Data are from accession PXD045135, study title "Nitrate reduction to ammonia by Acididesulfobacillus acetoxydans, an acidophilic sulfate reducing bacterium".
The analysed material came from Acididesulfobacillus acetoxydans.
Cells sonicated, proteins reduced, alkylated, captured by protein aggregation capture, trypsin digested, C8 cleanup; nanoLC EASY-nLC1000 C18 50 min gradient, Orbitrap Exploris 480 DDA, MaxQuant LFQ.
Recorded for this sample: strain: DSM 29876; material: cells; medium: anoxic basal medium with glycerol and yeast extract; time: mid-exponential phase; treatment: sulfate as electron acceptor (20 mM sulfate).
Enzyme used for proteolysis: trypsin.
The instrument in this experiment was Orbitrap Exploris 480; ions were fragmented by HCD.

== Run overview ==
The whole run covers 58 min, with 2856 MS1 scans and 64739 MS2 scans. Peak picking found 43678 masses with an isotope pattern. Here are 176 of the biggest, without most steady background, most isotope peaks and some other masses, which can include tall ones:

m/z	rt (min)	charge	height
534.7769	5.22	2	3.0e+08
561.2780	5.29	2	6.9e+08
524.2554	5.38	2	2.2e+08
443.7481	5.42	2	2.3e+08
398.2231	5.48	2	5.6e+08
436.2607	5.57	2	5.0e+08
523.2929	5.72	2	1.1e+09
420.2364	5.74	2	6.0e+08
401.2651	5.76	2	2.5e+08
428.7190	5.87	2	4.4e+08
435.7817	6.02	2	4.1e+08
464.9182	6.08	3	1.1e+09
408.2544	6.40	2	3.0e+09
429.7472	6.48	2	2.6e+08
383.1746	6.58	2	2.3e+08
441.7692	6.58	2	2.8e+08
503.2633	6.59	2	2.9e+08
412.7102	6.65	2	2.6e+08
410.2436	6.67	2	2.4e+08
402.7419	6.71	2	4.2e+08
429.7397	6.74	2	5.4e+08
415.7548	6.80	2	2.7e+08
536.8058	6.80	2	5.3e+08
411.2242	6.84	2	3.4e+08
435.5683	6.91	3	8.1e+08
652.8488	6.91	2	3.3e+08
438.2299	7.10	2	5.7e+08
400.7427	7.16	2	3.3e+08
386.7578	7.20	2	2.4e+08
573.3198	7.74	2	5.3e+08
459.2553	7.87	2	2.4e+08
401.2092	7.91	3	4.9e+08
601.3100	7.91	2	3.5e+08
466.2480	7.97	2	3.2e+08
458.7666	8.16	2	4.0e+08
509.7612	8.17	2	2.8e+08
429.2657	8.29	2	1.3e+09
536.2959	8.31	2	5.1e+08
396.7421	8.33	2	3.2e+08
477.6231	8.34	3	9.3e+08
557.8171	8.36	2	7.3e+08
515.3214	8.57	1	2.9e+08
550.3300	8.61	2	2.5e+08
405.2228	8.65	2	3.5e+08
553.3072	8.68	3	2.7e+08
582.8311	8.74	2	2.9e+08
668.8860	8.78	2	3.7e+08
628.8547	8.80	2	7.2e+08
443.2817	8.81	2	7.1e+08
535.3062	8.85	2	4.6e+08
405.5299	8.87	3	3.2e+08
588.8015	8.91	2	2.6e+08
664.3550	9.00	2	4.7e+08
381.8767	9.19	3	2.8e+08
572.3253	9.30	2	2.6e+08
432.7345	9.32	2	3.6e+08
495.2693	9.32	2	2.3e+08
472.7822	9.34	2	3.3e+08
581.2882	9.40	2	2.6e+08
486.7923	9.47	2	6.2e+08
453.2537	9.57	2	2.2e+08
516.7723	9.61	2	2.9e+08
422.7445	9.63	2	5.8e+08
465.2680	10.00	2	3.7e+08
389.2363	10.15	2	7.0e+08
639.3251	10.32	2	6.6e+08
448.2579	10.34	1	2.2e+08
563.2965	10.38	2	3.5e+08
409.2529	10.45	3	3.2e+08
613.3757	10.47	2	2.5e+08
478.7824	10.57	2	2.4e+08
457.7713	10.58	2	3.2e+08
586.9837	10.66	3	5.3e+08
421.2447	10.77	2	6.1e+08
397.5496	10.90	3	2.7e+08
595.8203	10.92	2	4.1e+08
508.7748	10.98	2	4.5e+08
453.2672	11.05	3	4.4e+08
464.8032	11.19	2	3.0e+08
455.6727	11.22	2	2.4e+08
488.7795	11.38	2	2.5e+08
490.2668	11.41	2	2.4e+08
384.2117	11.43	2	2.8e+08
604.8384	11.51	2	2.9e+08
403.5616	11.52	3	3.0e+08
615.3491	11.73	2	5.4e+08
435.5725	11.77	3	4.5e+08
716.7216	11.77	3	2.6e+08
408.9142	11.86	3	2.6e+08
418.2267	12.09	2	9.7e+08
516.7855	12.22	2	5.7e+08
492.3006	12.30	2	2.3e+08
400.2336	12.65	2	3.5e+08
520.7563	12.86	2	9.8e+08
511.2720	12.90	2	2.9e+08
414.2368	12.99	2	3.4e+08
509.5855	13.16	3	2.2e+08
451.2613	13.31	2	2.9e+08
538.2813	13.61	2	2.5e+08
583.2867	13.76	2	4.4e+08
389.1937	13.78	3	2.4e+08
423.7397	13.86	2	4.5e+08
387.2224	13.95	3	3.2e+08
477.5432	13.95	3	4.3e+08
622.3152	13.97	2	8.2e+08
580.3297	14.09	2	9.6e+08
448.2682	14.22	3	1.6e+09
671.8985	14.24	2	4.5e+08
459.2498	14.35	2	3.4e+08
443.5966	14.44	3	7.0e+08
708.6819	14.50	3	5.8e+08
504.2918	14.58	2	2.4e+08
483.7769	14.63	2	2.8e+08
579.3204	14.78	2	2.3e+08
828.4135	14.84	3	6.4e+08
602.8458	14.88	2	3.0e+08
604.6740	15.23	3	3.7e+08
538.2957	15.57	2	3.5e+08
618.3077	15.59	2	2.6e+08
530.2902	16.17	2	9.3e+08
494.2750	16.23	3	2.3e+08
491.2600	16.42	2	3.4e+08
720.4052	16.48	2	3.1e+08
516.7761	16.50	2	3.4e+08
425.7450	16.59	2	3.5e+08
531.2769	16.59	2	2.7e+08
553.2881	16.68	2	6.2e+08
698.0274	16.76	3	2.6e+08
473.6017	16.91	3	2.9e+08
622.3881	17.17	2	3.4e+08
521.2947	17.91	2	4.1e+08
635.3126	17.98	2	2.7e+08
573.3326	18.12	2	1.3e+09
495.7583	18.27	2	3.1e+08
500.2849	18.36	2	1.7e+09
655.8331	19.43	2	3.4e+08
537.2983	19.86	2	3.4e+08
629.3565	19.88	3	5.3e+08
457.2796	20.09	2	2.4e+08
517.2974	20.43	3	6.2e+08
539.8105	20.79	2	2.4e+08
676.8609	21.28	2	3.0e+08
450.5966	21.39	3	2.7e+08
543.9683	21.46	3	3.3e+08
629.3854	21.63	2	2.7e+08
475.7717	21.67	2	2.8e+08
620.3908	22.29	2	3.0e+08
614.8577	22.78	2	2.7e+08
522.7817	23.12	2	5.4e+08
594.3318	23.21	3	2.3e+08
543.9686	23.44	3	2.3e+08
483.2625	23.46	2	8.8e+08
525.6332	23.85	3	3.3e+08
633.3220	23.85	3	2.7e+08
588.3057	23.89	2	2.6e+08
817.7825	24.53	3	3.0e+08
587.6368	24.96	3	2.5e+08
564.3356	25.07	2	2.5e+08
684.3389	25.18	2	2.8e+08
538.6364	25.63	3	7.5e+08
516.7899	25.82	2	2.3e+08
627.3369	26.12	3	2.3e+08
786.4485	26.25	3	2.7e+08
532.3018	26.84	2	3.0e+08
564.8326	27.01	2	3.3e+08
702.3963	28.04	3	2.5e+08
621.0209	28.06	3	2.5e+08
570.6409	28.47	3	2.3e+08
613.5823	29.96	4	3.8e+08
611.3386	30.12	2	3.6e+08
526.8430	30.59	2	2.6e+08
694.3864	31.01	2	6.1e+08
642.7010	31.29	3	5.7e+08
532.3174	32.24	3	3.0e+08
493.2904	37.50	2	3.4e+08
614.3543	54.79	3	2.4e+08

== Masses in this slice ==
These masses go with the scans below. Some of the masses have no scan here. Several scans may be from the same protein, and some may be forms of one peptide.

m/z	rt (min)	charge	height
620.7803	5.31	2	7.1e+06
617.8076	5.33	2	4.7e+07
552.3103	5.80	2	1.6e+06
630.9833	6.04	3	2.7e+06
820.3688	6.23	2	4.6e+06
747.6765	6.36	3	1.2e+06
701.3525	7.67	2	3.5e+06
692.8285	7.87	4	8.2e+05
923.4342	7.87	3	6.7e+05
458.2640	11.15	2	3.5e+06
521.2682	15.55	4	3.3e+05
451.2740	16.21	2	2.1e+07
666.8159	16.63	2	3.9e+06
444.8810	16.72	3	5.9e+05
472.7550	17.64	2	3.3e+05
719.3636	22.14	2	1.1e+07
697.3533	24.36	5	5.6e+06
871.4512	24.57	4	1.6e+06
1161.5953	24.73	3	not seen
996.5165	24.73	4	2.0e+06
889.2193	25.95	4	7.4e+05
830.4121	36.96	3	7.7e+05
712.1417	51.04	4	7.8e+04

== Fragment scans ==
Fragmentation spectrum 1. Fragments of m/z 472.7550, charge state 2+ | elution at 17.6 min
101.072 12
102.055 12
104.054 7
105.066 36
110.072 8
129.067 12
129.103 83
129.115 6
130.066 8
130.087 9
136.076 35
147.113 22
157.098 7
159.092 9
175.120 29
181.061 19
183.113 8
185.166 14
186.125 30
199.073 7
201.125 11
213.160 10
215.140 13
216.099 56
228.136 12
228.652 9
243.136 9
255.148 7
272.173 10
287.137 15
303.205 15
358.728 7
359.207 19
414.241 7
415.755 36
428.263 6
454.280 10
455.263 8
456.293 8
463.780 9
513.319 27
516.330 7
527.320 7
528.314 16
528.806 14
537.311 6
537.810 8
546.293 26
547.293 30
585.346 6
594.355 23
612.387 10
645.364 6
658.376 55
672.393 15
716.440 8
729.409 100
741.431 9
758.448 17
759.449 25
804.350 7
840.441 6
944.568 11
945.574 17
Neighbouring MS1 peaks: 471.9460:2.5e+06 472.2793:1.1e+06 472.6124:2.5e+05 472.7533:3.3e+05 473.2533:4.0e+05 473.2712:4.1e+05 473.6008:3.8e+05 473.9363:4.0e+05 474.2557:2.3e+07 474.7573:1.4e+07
Assignment: SQAWLSPR
Estimated probability: 0.99
Annotated peaks:
101.072	imm Q
129.115	imm R
159.092	imm W
175.120	y1
199.073	b2-NH3
216.099	b2
228.136	y4-NH3(2+)
255.148	y2-NH3
272.173	y2
287.137	b3
359.207	y3
454.280	y4-H2O
455.263	y4-NH3
658.376	y5
729.409	y6
840.441	y7-NH3

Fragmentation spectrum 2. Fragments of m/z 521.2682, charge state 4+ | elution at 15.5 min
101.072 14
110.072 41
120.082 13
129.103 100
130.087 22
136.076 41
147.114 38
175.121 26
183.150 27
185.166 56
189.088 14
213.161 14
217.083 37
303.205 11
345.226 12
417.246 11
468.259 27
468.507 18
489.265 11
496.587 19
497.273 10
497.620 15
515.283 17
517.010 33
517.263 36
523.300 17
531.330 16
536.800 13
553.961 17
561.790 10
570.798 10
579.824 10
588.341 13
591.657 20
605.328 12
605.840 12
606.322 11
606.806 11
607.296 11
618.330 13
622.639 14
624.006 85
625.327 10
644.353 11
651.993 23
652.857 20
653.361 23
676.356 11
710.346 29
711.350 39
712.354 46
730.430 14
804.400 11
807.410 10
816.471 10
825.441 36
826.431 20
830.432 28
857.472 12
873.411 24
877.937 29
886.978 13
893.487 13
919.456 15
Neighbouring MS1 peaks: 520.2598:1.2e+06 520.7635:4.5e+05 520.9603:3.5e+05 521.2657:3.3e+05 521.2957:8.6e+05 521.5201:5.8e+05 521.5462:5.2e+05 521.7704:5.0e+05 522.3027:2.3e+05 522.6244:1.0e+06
Assignment: KAQFGTRPSVHYDYEGVK
Estimated probability: 0.99
Annotated peaks:
101.072	imm Q
110.072	imm H
120.082	imm F
129.103	y1-H2O
130.087	y1-NH3
136.076	imm Y
147.114	y1
303.205	y3
496.587	b13(3+)
517.010	precursor-NH3(4+)
517.263	precursor-NH3(4+) M+1
536.800	b10(2+)
605.328	b11(2+)
651.993	y17(3+)
710.346	y6
804.400	y14(2+)
873.411	y7
877.937	y15(2+)
Another precursor seems to contribute: VLPISERHEKYAQSVVAR, charge 4, m/z 521.30; its peaks: y1 175.121, b2 213.161, y3 345.226, y5 531.330, y7 730.430, y8 893.487

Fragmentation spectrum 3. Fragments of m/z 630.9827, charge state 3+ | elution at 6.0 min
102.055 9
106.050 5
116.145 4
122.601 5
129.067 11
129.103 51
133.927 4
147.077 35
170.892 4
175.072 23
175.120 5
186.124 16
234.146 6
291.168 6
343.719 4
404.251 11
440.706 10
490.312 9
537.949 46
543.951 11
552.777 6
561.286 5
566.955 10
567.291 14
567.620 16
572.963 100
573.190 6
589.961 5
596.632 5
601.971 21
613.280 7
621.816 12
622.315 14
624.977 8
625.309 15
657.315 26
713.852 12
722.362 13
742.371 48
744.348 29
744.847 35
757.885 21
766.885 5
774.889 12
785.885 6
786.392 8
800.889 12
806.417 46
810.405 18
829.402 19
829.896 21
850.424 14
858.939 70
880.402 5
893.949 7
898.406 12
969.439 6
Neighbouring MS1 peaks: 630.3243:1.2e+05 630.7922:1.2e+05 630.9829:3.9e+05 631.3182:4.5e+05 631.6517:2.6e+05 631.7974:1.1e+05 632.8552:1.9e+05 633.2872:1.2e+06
Assignment: SSPAGTRETAGSRNDLGKS
Estimated probability: 0.90
Annotated peaks:
102.055	imm E
106.050	y1
147.077	a2
175.072	b2
234.146	y2
291.168	y3
404.251	y4
572.963	y17(3+)
601.971	y18(3+)
624.977	precursor-H2O(3+)
625.309	precursor-NH3(3+)
744.348	b15(2+)
744.847	b15(2+) M+1
774.889	y15(2+)
800.889	b16(2+)
810.405	y16(2+)
829.402	b17(2+)
850.424	y17-NH3(2+)
858.939	y17(2+)
893.949	y18-NH3(2+)

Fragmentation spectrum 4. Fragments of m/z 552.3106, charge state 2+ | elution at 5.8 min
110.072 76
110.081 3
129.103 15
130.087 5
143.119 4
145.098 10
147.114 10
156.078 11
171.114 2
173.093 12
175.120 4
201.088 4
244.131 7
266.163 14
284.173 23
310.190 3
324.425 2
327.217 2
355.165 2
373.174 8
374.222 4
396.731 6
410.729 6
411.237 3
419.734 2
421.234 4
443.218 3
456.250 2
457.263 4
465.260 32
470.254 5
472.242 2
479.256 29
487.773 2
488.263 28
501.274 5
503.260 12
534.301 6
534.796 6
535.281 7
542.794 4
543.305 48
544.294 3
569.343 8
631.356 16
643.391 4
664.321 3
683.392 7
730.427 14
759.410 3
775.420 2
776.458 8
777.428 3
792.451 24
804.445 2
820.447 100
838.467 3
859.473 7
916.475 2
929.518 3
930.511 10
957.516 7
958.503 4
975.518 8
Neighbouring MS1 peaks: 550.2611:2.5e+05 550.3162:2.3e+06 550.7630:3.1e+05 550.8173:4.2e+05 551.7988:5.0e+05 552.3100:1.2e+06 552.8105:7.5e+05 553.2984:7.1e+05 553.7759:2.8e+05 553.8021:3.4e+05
Assignment: GLRIEGGHHK
Estimated probability: 0.99
Annotated peaks:
110.072	imm H
129.103	y1-H2O
130.087	y1-NH3
143.119	a2
147.114	y1
171.114	b2
266.163	y2-H2O
284.173	y2
310.190	b3-NH3
327.217	b3
410.729	b8(2+)
421.234	y3
470.254	b9-H2O(2+)
479.256	b9(2+)
535.281	y5
543.305	precursor-H2O(2+)
569.343	b5
664.321	y6
683.392	b7
759.410	y7-H2O
792.451	a8
820.447	b8
916.475	y8-NH3
929.518	a9
957.516	b9

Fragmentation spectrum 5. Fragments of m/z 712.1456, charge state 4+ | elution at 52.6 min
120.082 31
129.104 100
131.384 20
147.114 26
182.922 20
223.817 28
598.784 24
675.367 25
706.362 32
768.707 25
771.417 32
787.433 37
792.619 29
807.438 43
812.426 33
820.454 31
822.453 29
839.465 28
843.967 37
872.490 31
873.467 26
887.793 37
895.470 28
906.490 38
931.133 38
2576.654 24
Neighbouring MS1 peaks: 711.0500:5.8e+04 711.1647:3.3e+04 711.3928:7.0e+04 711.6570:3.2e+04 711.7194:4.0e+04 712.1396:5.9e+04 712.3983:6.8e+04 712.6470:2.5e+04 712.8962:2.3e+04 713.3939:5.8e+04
Assignment: not identified

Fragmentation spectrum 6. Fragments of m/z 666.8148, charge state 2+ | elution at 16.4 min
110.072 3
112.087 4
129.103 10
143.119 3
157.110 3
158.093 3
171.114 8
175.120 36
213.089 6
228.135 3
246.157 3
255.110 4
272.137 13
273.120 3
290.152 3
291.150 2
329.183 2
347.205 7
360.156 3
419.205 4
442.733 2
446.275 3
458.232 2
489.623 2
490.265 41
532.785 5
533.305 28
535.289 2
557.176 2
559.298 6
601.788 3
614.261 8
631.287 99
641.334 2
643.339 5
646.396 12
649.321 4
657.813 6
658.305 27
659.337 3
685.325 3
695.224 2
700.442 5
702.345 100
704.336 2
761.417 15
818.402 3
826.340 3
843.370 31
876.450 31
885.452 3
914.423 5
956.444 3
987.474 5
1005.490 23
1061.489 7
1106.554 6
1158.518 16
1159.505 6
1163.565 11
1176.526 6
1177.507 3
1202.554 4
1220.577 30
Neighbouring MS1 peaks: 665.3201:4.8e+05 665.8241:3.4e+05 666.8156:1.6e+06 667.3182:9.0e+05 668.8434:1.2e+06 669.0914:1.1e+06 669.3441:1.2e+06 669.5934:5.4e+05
Assignment: RDFPDPDISDR
Estimated probability: 0.99
Annotated peaks:
112.087	imm R-NH3
157.110	y1-H2O
158.093	y1-NH3
175.120	y1
213.089	PD internal
255.110	b2-NH3
272.137	b2
273.120	y2-NH3
290.152	y2
360.156	y3-NH3
419.205	b3
490.265	y4
614.261	b5-NH3
631.287	b5
657.813	precursor-H2O(2+)
658.305	precursor-NH3(2+)
685.325	y6-NH3
702.345	y6
826.340	b7-NH3
843.370	b7
914.423	y8
956.444	b8
1061.489	y9
1158.518	b10
1159.505	y10-NH3
1176.526	y10

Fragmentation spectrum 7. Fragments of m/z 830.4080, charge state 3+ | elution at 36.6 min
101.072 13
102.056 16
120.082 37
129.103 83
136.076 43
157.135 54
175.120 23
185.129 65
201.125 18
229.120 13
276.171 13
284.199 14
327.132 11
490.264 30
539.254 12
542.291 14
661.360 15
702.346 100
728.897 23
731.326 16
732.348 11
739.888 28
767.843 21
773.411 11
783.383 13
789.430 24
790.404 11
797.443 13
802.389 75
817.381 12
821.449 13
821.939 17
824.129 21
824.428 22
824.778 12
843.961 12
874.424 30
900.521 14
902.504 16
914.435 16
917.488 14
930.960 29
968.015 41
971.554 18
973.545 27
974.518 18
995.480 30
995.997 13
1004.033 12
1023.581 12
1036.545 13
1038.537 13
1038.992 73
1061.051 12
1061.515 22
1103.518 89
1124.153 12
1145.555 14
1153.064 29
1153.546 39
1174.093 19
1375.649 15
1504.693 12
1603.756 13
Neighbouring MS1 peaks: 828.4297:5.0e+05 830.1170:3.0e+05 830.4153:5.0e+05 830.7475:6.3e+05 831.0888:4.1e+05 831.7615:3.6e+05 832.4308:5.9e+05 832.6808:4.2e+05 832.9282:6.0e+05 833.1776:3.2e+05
Against scan 6, this peptide measures about 1156.59 Da heavier. Recurring here: scan 6's y1, y4, y6 and y8.
Assignment: ALVESELNVAMRDFPDPDISDR
Estimated probability: 0.99
Annotated peaks:
102.056	imm E
120.082	imm F
157.135	a2
175.120	y1
185.129	b2
201.125	IS internal
229.120	VE internal
284.199	b3
490.264	y4
702.346	y6
732.348	y12(2+)
767.843	y13(2+)
817.381	y7
874.424	y15(2+)
914.435	y8
930.960	y16(2+)
995.480	y17(2+)
1038.992	y18(2+)
1061.515	y9
1103.518	y19(2+)
1153.064	y20(2+)

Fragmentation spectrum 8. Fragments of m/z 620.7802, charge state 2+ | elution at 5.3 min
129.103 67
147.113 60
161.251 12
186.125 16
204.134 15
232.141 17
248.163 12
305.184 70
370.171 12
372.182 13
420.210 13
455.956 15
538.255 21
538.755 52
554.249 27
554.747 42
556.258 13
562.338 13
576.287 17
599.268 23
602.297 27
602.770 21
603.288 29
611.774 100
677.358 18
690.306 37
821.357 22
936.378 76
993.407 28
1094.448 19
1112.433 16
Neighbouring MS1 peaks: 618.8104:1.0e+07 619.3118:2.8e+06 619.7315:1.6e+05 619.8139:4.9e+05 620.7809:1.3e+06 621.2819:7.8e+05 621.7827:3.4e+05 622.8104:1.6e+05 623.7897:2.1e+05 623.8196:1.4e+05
Assignment: TRESSEMDGTK
Estimated probability: 0.99
Annotated peaks:
129.103	y1-H2O
147.113	y1
248.163	y2
305.184	y3
370.171	b3-NH3
420.210	y4
611.774	precursor-H2O(2+)
690.306	b6
821.357	b7
936.378	b8
993.407	b9
1094.448	b10

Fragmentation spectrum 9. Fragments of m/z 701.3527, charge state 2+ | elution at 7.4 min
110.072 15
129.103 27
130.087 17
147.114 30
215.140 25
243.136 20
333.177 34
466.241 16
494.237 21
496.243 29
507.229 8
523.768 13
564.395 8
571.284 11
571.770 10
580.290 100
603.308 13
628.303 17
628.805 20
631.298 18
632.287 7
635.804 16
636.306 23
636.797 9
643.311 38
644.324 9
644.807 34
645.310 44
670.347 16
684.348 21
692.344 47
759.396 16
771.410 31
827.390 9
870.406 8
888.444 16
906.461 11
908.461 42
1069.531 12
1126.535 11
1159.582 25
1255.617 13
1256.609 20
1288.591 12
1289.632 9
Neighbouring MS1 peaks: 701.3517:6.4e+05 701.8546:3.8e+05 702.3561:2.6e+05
Assignment: IEGGHHKFYGEK
Estimated probability: 0.99
Annotated peaks:
110.072	imm H
129.103	y1-H2O
130.087	y1-NH3
147.114	y1
215.140	a2
243.136	b2
333.177	y3
466.241	a5
494.237	b5
496.243	y4
571.284	y10-H2O(2+)
571.770	y10-NH3(2+)
580.290	y10(2+)
628.303	b11(2+)
628.805	b11(2+) M+1
631.298	b6
635.804	y11-H2O(2+)
636.306	y11-NH3(2+)
643.311	y5
644.807	y11(2+)
645.310	y11(2+) M+1
692.344	precursor-H2O(2+)
759.396	b7
771.410	y6
888.444	b8-H2O
906.461	b8
908.461	y7
1069.531	b9
1126.535	b10
1159.582	y10
1288.591	y11

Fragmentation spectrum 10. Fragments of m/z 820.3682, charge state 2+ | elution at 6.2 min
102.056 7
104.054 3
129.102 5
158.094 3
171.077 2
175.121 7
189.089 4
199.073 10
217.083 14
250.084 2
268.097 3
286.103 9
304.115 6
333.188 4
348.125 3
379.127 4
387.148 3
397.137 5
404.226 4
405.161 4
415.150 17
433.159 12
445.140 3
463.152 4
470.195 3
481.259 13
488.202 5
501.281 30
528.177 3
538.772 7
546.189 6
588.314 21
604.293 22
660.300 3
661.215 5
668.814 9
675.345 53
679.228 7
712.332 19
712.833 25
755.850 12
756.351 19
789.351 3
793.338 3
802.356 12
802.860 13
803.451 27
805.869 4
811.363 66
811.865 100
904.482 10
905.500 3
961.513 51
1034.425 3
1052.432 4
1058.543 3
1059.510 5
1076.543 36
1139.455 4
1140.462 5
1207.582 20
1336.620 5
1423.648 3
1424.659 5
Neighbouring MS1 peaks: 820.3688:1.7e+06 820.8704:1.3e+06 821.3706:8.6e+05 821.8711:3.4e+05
Assignment: ESSEMDGTKSSPAGTR
Estimated probability: 0.99
Annotated peaks:
102.056	a1
104.054	imm M
158.094	y1-NH3
175.121	y1
189.089	a2
199.073	b2-H2O
217.083	b2
286.103	b3-H2O
304.115	b3
333.188	y3
348.125	SEM internal
404.226	y4
405.161	a4
415.150	b4-H2O
433.159	b4
463.152	SEMD internal
481.259	y10(2+)
501.281	y5
538.772	y11(2+)
546.189	b5-H2O
588.314	y6
604.293	y12(2+)
660.300	y13-NH3(2+)
661.215	b6-H2O
668.814	y13(2+)
675.345	y7
679.228	b6
712.332	y14(2+)
712.833	y14(2+) M+1
755.850	y15(2+)
756.351	y15(2+) M+1
803.451	y8
811.363	precursor-H2O(2+)
811.865	precursor-NH3(2+)
904.482	y9
961.513	y10
1034.425	b10-H2O
1052.432	b10
1058.543	y11-H2O
1059.510	y11-NH3
1076.543	y11
1139.455	b11
1140.462	b11 M+1
1207.582	y12
1336.620	y13
1423.648	y14
1424.659	y14 M+1

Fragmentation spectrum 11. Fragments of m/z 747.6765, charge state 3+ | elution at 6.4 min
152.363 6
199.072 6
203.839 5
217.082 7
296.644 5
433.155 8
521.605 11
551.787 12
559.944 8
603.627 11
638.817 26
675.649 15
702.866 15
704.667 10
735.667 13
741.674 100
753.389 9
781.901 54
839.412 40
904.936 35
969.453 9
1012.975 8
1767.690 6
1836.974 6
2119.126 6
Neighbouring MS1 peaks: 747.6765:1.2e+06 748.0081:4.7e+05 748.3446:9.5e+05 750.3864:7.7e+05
Compared with scan 10, the neutral mass is about 601.29 Da heavier. Recurring here: scan 10's b2 and b4. Moved by the same mass, divided by the ion's charge: scan 10's y10(2+) to 781.901 (y16(2+) here), y11(2+) to 839.412 (y17(2+) here), y12(2+) to 904.936 (y18(2+) here), y13(2+) to 969.453 (y19(2+) here), y14(2+) to 1012.975 (y20(2+) here).
Assignment: ESSEMDGTKSSPAGTRETAGSR
Estimated probability: 0.90
Annotated peaks:
199.072	b2-H2O
217.082	b2
433.155	b4
551.787	y11(2+)
638.817	y13(2+)
675.649	y20(3+)
702.866	y14(2+)
741.674	precursor-H2O(3+)
753.389	y15(2+)
781.901	y16(2+)
839.412	y17(2+)
904.936	y18(2+)
969.453	y19(2+)
1012.975	y20(2+)

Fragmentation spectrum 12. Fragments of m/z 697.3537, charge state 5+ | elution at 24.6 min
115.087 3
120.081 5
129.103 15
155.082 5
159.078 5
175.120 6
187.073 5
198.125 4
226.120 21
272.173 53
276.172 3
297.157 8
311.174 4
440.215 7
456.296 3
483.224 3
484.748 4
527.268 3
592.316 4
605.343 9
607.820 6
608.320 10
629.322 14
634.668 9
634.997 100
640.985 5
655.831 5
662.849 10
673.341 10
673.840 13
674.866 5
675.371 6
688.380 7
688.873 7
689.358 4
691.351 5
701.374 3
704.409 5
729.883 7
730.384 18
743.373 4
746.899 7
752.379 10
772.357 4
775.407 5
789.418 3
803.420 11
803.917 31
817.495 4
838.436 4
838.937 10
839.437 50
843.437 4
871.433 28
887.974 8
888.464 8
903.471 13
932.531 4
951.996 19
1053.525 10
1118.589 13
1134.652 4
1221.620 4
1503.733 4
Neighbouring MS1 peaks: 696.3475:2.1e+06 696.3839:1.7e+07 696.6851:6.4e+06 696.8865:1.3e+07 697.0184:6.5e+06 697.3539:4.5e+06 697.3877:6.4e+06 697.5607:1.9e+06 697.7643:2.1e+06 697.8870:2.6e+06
Assignment: GATEADRAVPVNEVALDPGAGPAPQADLDAKVDPR
Estimated probability: 0.90
Annotated peaks:
175.120	y1
226.120	PGA internal
272.173	y2
297.157	APQ internal
311.174	PVN internal
440.215	PVNE internal
484.748	b10(2+)
592.316	y18(3+)
655.831	b13(2+)
662.849	y12(2+)
689.358	y13-H2O(2+)
746.899	y14(2+)
772.357	b8
775.407	y15(2+)
839.437	y17(2+)
843.437	a9
871.433	b9
887.974	y18(2+)
903.471	b18(2+)

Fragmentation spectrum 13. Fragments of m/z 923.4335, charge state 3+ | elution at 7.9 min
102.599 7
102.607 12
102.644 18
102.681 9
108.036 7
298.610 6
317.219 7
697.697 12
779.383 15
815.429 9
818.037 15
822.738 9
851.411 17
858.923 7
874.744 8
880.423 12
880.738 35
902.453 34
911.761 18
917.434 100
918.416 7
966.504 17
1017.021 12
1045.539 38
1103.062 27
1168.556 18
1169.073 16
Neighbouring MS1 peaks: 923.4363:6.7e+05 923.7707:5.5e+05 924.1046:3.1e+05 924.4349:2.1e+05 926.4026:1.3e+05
Against scan 11, the neutral mass is about 527.27 Da heavier. Moved by the same mass, divided by the ion's charge: that scan's y11(2+) to 815.429 (y16(2+) here), y13(2+) to 902.453 (y18(2+) here), y14(2+) to 966.504 (y19(2+) here), y15(2+) to 1017.021 (y20(2+) here), y16(2+) to 1045.539 (y21(2+) here).
Assignment: ESSEMDGTKSSPAGTRETAGSRNDLGK
Estimated probability: 0.90
Annotated peaks:
317.219	y3
815.429	y16(2+)
851.411	y25(3+)
858.923	y17(2+)
880.423	y26(3+)
902.453	y18(2+)
917.434	precursor-H2O(3+)
966.504	y19(2+)
1017.021	y20(2+)
1045.539	y21(2+)
1103.062	y22(2+)
1168.556	y23(2+)

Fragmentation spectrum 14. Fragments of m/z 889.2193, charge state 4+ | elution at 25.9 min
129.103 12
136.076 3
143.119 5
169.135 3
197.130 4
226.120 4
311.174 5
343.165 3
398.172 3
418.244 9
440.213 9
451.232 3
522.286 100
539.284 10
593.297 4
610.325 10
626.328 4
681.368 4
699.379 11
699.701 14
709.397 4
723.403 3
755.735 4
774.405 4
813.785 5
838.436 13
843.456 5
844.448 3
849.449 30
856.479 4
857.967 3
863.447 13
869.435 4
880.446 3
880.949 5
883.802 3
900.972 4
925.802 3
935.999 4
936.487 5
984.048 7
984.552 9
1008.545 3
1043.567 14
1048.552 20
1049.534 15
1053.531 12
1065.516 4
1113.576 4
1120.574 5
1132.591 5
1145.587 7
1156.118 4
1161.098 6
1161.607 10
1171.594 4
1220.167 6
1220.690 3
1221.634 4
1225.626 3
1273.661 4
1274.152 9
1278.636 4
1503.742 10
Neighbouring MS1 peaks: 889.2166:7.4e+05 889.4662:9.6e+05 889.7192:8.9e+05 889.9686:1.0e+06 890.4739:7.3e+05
Assignment: AVPVNEVALDPGAGPAPQADLDAKVDPRTVGDSGVR
Estimated probability: 0.90
Annotated peaks:
143.119	a2
169.135	VP-CO internal
197.130	VP internal
226.120	PQ internal
311.174	PVN internal
343.165	VNE internal
418.244	y4
451.232	PGAGPA internal
522.286	y10(2+)
539.284	PVNEV internal
593.297	b6-NH3
610.325	b6
626.328	PRTVGD internal
709.397	b7
774.405	y23(3+)
849.449	y26(3+)
935.999	y18(2+)
1008.545	b10
1043.567	y10
1048.552	y20(2+)
1132.591	y22(2+)
1145.587	b12-NH3
1161.098	y23(2+)
1161.607	y35(3+)
1273.661	y26(2+)
1274.152	y26(2+) M+1

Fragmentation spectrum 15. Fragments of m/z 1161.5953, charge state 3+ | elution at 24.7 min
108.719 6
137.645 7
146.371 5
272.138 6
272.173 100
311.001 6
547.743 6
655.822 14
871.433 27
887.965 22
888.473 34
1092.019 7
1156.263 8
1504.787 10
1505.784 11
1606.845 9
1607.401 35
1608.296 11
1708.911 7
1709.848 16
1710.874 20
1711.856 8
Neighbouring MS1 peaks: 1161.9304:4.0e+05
Same neutral mass as scan 12, in a different charge state and at about the same time. Shared peaks include that scan's b9, b13(2+), y2 and y18(2+).
Assignment: GATEADRAVPVNEVALDPGAGPAPQADLDAKVDPR
Estimated probability: 0.60
Annotated peaks:
272.173	y2
655.822	b13(2+)
871.433	b9
887.965	y18(2+)
888.473	y18(2+) M+1

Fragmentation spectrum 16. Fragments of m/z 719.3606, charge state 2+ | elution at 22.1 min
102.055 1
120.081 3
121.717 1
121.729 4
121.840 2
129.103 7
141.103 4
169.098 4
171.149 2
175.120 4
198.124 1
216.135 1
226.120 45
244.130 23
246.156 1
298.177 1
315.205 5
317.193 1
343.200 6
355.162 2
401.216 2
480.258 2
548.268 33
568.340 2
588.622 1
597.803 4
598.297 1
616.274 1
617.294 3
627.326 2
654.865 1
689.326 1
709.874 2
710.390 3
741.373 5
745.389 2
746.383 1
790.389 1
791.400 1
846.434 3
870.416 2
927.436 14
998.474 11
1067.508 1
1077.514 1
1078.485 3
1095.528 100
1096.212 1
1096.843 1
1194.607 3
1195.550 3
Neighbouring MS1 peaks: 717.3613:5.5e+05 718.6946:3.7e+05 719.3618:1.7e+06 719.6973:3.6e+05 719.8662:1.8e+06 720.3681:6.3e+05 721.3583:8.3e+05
Assignment: GSVVPAGENFYAAR
Estimated probability: 0.99
Annotated peaks:
102.055	imm E
120.081	imm F
141.103	PA-CO internal
169.098	PA internal
175.120	y1
216.135	a3
226.120	b3-H2O
244.130	b3
246.156	y2
315.205	a4
317.193	y3
343.200	b4
355.162	PAGE internal
480.258	y4
548.268	y10(2+)
597.803	y11(2+)
616.274	PAGENF internal
627.326	y5
741.373	y6
870.416	y7
927.436	y8
998.474	y9
1077.514	y10-H2O
1095.528	y10
1194.607	y11
Another precursor seems to contribute: RQMSVSTFEEITKSEPER, charge 3, m/z 718.69; its peaks: y3 401.216, y5 617.294, y6 745.389, b7 790.389, y7 846.434, b10 1195.550

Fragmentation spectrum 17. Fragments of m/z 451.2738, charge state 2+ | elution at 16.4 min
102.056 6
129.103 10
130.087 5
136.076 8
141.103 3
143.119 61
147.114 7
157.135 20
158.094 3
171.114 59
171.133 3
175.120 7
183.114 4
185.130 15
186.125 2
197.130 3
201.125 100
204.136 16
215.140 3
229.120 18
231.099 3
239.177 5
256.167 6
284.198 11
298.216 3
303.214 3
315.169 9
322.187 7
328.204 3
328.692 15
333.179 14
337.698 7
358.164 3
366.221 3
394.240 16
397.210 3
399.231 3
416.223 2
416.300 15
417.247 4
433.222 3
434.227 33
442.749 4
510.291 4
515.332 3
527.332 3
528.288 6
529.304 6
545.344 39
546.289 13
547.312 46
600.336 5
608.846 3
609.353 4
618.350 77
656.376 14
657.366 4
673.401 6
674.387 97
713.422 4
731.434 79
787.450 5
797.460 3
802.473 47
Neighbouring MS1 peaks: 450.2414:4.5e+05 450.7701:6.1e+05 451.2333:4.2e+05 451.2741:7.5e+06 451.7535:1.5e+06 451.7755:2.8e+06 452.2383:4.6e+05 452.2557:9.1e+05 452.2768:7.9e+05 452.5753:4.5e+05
Assignment: VALALTEGK
Estimated probability: 0.99
Annotated peaks:
102.056	imm E
129.103	y1-H2O
130.087	y1-NH3
143.119	a2
147.114	y1
157.135	AL-CO internal
171.114	b2
185.130	AL internal
186.125	y2-H2O
197.130	LT-H2O internal
204.136	y2
215.140	LT internal
231.099	TE internal
256.167	ALA internal
284.198	b3
298.216	LAL internal
315.169	y3-H2O
333.179	y3
366.221	y7(2+)
434.227	y4
529.304	y5-H2O
547.312	y5
600.336	y6-H2O
618.350	y6
713.422	y7-H2O
731.434	y7
802.473	y8

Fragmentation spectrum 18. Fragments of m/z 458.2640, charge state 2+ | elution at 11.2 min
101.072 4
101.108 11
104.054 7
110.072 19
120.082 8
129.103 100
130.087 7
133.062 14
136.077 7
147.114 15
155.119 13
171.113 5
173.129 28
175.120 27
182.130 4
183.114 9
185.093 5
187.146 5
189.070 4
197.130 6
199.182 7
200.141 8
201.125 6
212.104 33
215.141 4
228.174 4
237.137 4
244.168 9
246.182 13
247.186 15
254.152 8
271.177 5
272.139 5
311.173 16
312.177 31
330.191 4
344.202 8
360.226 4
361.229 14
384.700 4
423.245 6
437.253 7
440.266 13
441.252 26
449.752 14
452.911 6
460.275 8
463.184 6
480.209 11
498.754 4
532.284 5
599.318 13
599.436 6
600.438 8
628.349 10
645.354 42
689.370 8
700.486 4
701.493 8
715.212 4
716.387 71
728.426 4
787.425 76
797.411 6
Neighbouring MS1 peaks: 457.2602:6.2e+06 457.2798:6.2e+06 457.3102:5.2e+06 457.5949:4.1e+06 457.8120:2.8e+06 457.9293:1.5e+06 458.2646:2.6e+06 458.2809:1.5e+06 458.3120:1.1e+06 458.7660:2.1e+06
Assignment: KAAWGINR
Estimated probability: 0.99
Annotated peaks:
101.108	a1
175.120	y1
182.130	b2-H2O
183.114	b2-NH3
200.141	b2
254.152	b3-NH3
271.177	b3
272.139	y2-NH3
449.752	precursor-NH3(2+)
645.354	y5
716.387	y6
787.425	y7

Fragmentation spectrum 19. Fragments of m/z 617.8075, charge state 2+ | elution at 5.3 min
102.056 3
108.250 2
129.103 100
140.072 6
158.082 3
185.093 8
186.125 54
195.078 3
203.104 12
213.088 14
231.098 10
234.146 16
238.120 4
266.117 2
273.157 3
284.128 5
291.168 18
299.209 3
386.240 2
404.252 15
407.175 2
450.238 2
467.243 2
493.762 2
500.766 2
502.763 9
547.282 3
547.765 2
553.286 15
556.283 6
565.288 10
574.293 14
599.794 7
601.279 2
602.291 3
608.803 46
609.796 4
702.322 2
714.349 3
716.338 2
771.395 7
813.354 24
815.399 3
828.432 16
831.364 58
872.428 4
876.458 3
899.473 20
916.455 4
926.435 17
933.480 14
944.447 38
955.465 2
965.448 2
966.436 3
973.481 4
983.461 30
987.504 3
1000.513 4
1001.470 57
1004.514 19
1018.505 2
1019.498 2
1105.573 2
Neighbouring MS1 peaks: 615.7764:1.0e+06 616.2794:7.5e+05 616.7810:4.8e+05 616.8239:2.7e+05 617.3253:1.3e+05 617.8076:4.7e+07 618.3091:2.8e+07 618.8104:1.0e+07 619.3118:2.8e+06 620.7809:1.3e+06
Compared with scan 3, the neutral mass is about 656.33 Da lighter. Recurring here: scan 3's y2, y3 and y4.
Assignment: ETAGSRNDLGKS
Estimated probability: 0.99
Annotated peaks:
102.056	a1
186.125	GK internal
203.104	a2
213.088	b2-H2O
231.098	b2
234.146	y2
273.157	y3-H2O
284.128	b3-H2O
291.168	y3
299.209	LGK internal
386.240	y4-H2O
404.252	y4
407.175	b8-H2O(2+)
467.243	y9(2+)
493.762	y10-H2O(2+)
502.763	y10(2+)
553.286	y11(2+)
556.283	b11-H2O(2+)
565.288	b11(2+)
574.293	a6
602.291	b6
608.803	precursor-H2O(2+)
716.338	b7
813.354	b8-H2O
831.364	b8
876.458	y8
916.455	y9-NH3
926.435	b9-H2O
933.480	y9
944.447	b9
973.481	a10
983.461	b10-H2O
1001.470	b10
1004.514	y10
1105.573	y11

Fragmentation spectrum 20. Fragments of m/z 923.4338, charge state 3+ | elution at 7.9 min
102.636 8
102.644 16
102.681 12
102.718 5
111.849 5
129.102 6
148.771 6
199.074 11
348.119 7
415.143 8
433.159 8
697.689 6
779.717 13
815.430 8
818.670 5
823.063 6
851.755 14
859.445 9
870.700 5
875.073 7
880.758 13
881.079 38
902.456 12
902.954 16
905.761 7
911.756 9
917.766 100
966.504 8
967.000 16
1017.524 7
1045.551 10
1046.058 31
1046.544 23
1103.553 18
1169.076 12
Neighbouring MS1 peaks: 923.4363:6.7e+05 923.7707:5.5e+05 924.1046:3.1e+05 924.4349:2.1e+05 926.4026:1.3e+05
Same precursor as scan 13 and at about the same time. The peaks in common include scan 13's y16(2+), y18(2+), y19(2+) and y21(2+).
Assignment: ESSEMDGTKSSPAGTRETAGSRNDLGK
Estimated probability: 0.60
Annotated peaks:
129.102	y1-H2O
199.074	b2-H2O
415.143	b4-H2O
433.159	b4
815.430	y16(2+)
902.456	y18(2+)
902.954	y18(2+) M+1
917.766	precursor-NH3(3+)
966.504	y19(2+)
967.000	y19(2+) M+1
1045.551	y21(2+)

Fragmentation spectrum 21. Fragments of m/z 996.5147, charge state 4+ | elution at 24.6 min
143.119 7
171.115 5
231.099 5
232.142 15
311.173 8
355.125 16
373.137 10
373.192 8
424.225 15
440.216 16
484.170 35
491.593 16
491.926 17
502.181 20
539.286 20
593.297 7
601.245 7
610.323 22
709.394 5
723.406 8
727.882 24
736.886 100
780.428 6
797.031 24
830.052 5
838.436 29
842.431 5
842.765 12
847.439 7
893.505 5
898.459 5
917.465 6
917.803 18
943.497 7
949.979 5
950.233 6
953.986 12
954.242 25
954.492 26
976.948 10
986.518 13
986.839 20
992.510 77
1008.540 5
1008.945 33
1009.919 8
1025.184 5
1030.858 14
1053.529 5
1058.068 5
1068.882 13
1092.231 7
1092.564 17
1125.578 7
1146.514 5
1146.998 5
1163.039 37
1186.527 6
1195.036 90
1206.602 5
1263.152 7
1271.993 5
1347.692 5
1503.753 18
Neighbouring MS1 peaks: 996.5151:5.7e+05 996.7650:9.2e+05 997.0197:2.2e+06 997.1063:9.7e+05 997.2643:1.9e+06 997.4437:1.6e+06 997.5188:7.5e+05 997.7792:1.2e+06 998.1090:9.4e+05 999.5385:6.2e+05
Compared with scan 14, this peptide measures about 429.18 Da heavier. Shared peaks include scan 14's b6, b7 and b10. Shifted by that mass, divided by the ion's charge: that scan's y4 to 847.439 (y8 here), y10(2+) to 736.886 (y14(2+) here), y20(2+) to 1263.152 (y24(2+) here), y23(3+) to 917.465 (y27(3+) here), y26(3+) to 992.510 (y30(3+) here).
Assignment: AVPVNEVALDPGAGPAPQADLDAKVDPRTVGDSGVRTDGR
Estimated probability: 0.90
Annotated peaks:
143.119	a2
171.115	b2
232.142	y2
311.173	PVN internal
424.225	y8(2+)
440.216	PVNE internal
491.593	y14(3+)
491.926	y14(3+) M+1
539.286	PVNEV internal
593.297	b6-NH3
610.323	b6
709.394	b7
727.882	y14-H2O(2+)
736.886	y14(2+)
780.428	b8
842.431	y24(3+)
842.765	y24(3+) M+1
847.439	y8
893.505	b9
898.459	y26(3+)
917.465	y27(3+)
917.803	y27(3+) M+1
943.497	y18(2+)
953.986	y38(4+)
954.242	y38(4+) M+1
954.492	y38(4+) M+2
992.510	y30(3+)
1008.540	b10
1030.858	y31(3+)
1092.231	y33(3+)
1092.564	y33(3+) M+1
1263.152	y24(2+)

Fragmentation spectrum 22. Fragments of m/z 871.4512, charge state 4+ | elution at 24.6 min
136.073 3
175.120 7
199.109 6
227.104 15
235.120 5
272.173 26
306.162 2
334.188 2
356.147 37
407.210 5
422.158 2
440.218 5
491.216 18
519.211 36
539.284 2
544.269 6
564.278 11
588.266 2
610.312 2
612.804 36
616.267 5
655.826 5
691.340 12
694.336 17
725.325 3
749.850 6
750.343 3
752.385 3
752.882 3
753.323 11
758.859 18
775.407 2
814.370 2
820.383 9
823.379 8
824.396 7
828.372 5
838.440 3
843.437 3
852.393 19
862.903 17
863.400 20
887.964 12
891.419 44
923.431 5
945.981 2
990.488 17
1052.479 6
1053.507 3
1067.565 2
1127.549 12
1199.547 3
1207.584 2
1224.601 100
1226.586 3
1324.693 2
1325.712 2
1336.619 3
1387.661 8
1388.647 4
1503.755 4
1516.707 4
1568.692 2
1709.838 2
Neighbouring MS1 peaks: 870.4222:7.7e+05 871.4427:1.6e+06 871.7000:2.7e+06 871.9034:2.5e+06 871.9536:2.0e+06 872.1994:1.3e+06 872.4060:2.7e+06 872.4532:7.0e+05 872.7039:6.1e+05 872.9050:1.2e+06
Same neutral mass as scan 12, in a different charge state and at about the same time. Shared peaks include scan 12's b13(2+), y1, y2, y15(2+) and y18(2+).
Assignment: GATEADRAVPVNEVALDPGAGPAPQADLDAKVDPR
Estimated probability: 0.60
Annotated peaks:
175.120	y1
272.173	y2
655.826	b13(2+)
775.407	y15(2+)
887.964	y18(2+)
1324.693	y12

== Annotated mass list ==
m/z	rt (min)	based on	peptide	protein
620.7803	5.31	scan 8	TRESSEMDGTK	UPF0251 protein DEACI_1024 (A0A8S0WWQ1)
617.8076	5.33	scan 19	ETAGSRNDLGKS	UPF0251 protein DEACI_1024 (A0A8S0WWQ1)
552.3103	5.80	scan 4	GLRIEGGHHK	UPF0251 protein DEACI_1024 (A0A8S0WWQ1)
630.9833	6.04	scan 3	SSPAGTRETAGSRNDLGKS	UPF0251 protein DEACI_1024 (A0A8S0WWQ1)
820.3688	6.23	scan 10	ESSEMDGTKSSPAGTR	UPF0251 protein DEACI_1024 (A0A8S0WWQ1)
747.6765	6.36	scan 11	ESSEMDGTKSSPAGTRETAGSR	UPF0251 protein DEACI_1024 (A0A8S0WWQ1)
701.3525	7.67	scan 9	IEGGHHKFYGEK	UPF0251 protein DEACI_1024 (A0A8S0WWQ1)
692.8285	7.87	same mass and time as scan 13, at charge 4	ESSEMDGTKSSPAGTRETAGSRNDLGK	UPF0251 protein DEACI_1024 (A0A8S0WWQ1)
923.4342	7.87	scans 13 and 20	ESSEMDGTKSSPAGTRETAGSRNDLGK	UPF0251 protein DEACI_1024 (A0A8S0WWQ1)
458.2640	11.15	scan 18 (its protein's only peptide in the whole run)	KAAWGINR	Uncharacterized protein (A0A8S0W1K7) (rests on one peptide)
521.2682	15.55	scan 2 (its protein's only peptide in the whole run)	KAQFGTRPSVHYDYEGVK	4Fe-4S ferredoxin-type, iron-sulphur binding domain protein (A0A8S0VY05) (rests on one peptide)
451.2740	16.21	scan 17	VALALTEGK	UPF0251 protein DEACI_1024 (A0A8S0WWQ1)
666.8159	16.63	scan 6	RDFPDPDISDR	Uncharacterized protein (A0A8S0Y244)
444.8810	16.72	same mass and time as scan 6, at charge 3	RDFPDPDISDR	Uncharacterized protein (A0A8S0Y244)
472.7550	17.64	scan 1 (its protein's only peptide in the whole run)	SQAWLSPR	NMT1/THI5 like protein (A0A8S0XBY2) (rests on one peptide)
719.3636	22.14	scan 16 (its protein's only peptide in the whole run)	GSVVPAGENFYAAR	glgC (rests on one peptide)
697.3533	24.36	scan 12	GATEADRAVPVNEVALDPGAGPAPQADLDAKVDPR	UPF0251 protein DEACI_1024 (A0A8S0WWQ1)
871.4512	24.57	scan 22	GATEADRAVPVNEVALDPGAGPAPQADLDAKVDPR (uncertain)	UPF0251 protein DEACI_1024 (A0A8S0WWQ1), if the peptide is right
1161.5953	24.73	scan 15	GATEADRAVPVNEVALDPGAGPAPQADLDAKVDPR (uncertain)	UPF0251 protein DEACI_1024 (A0A8S0WWQ1), if the peptide is right
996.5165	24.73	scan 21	AVPVNEVALDPGAGPAPQADLDAKVDPRTVGDSGVRTDGR	UPF0251 protein DEACI_1024 (A0A8S0WWQ1)
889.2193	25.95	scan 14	AVPVNEVALDPGAGPAPQADLDAKVDPRTVGDSGVR	UPF0251 protein DEACI_1024 (A0A8S0WWQ1)
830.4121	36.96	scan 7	ALVESELNVAMRDFPDPDISDR	Uncharacterized protein (A0A8S0Y244)
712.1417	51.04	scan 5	unassigned	-

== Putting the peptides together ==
- Scans 3, 4, 8, 9, 10, 11, 12, 13, 14, 17, 19 and 21: 12 peptides of UPF0251 protein DEACI_1024 (DEACI_1024, A0A8S0WWQ1). These scans cover residues 77-100, 120-166 and 175-204 of its 204 residues. Scans 15, 20 and 22 may belong here too.
- Scans 6 and 7: 2 peptides of Uncharacterized protein (DEACI_0527, A0A8S0Y244). These scans cover residues 35-56 of its 72 residues.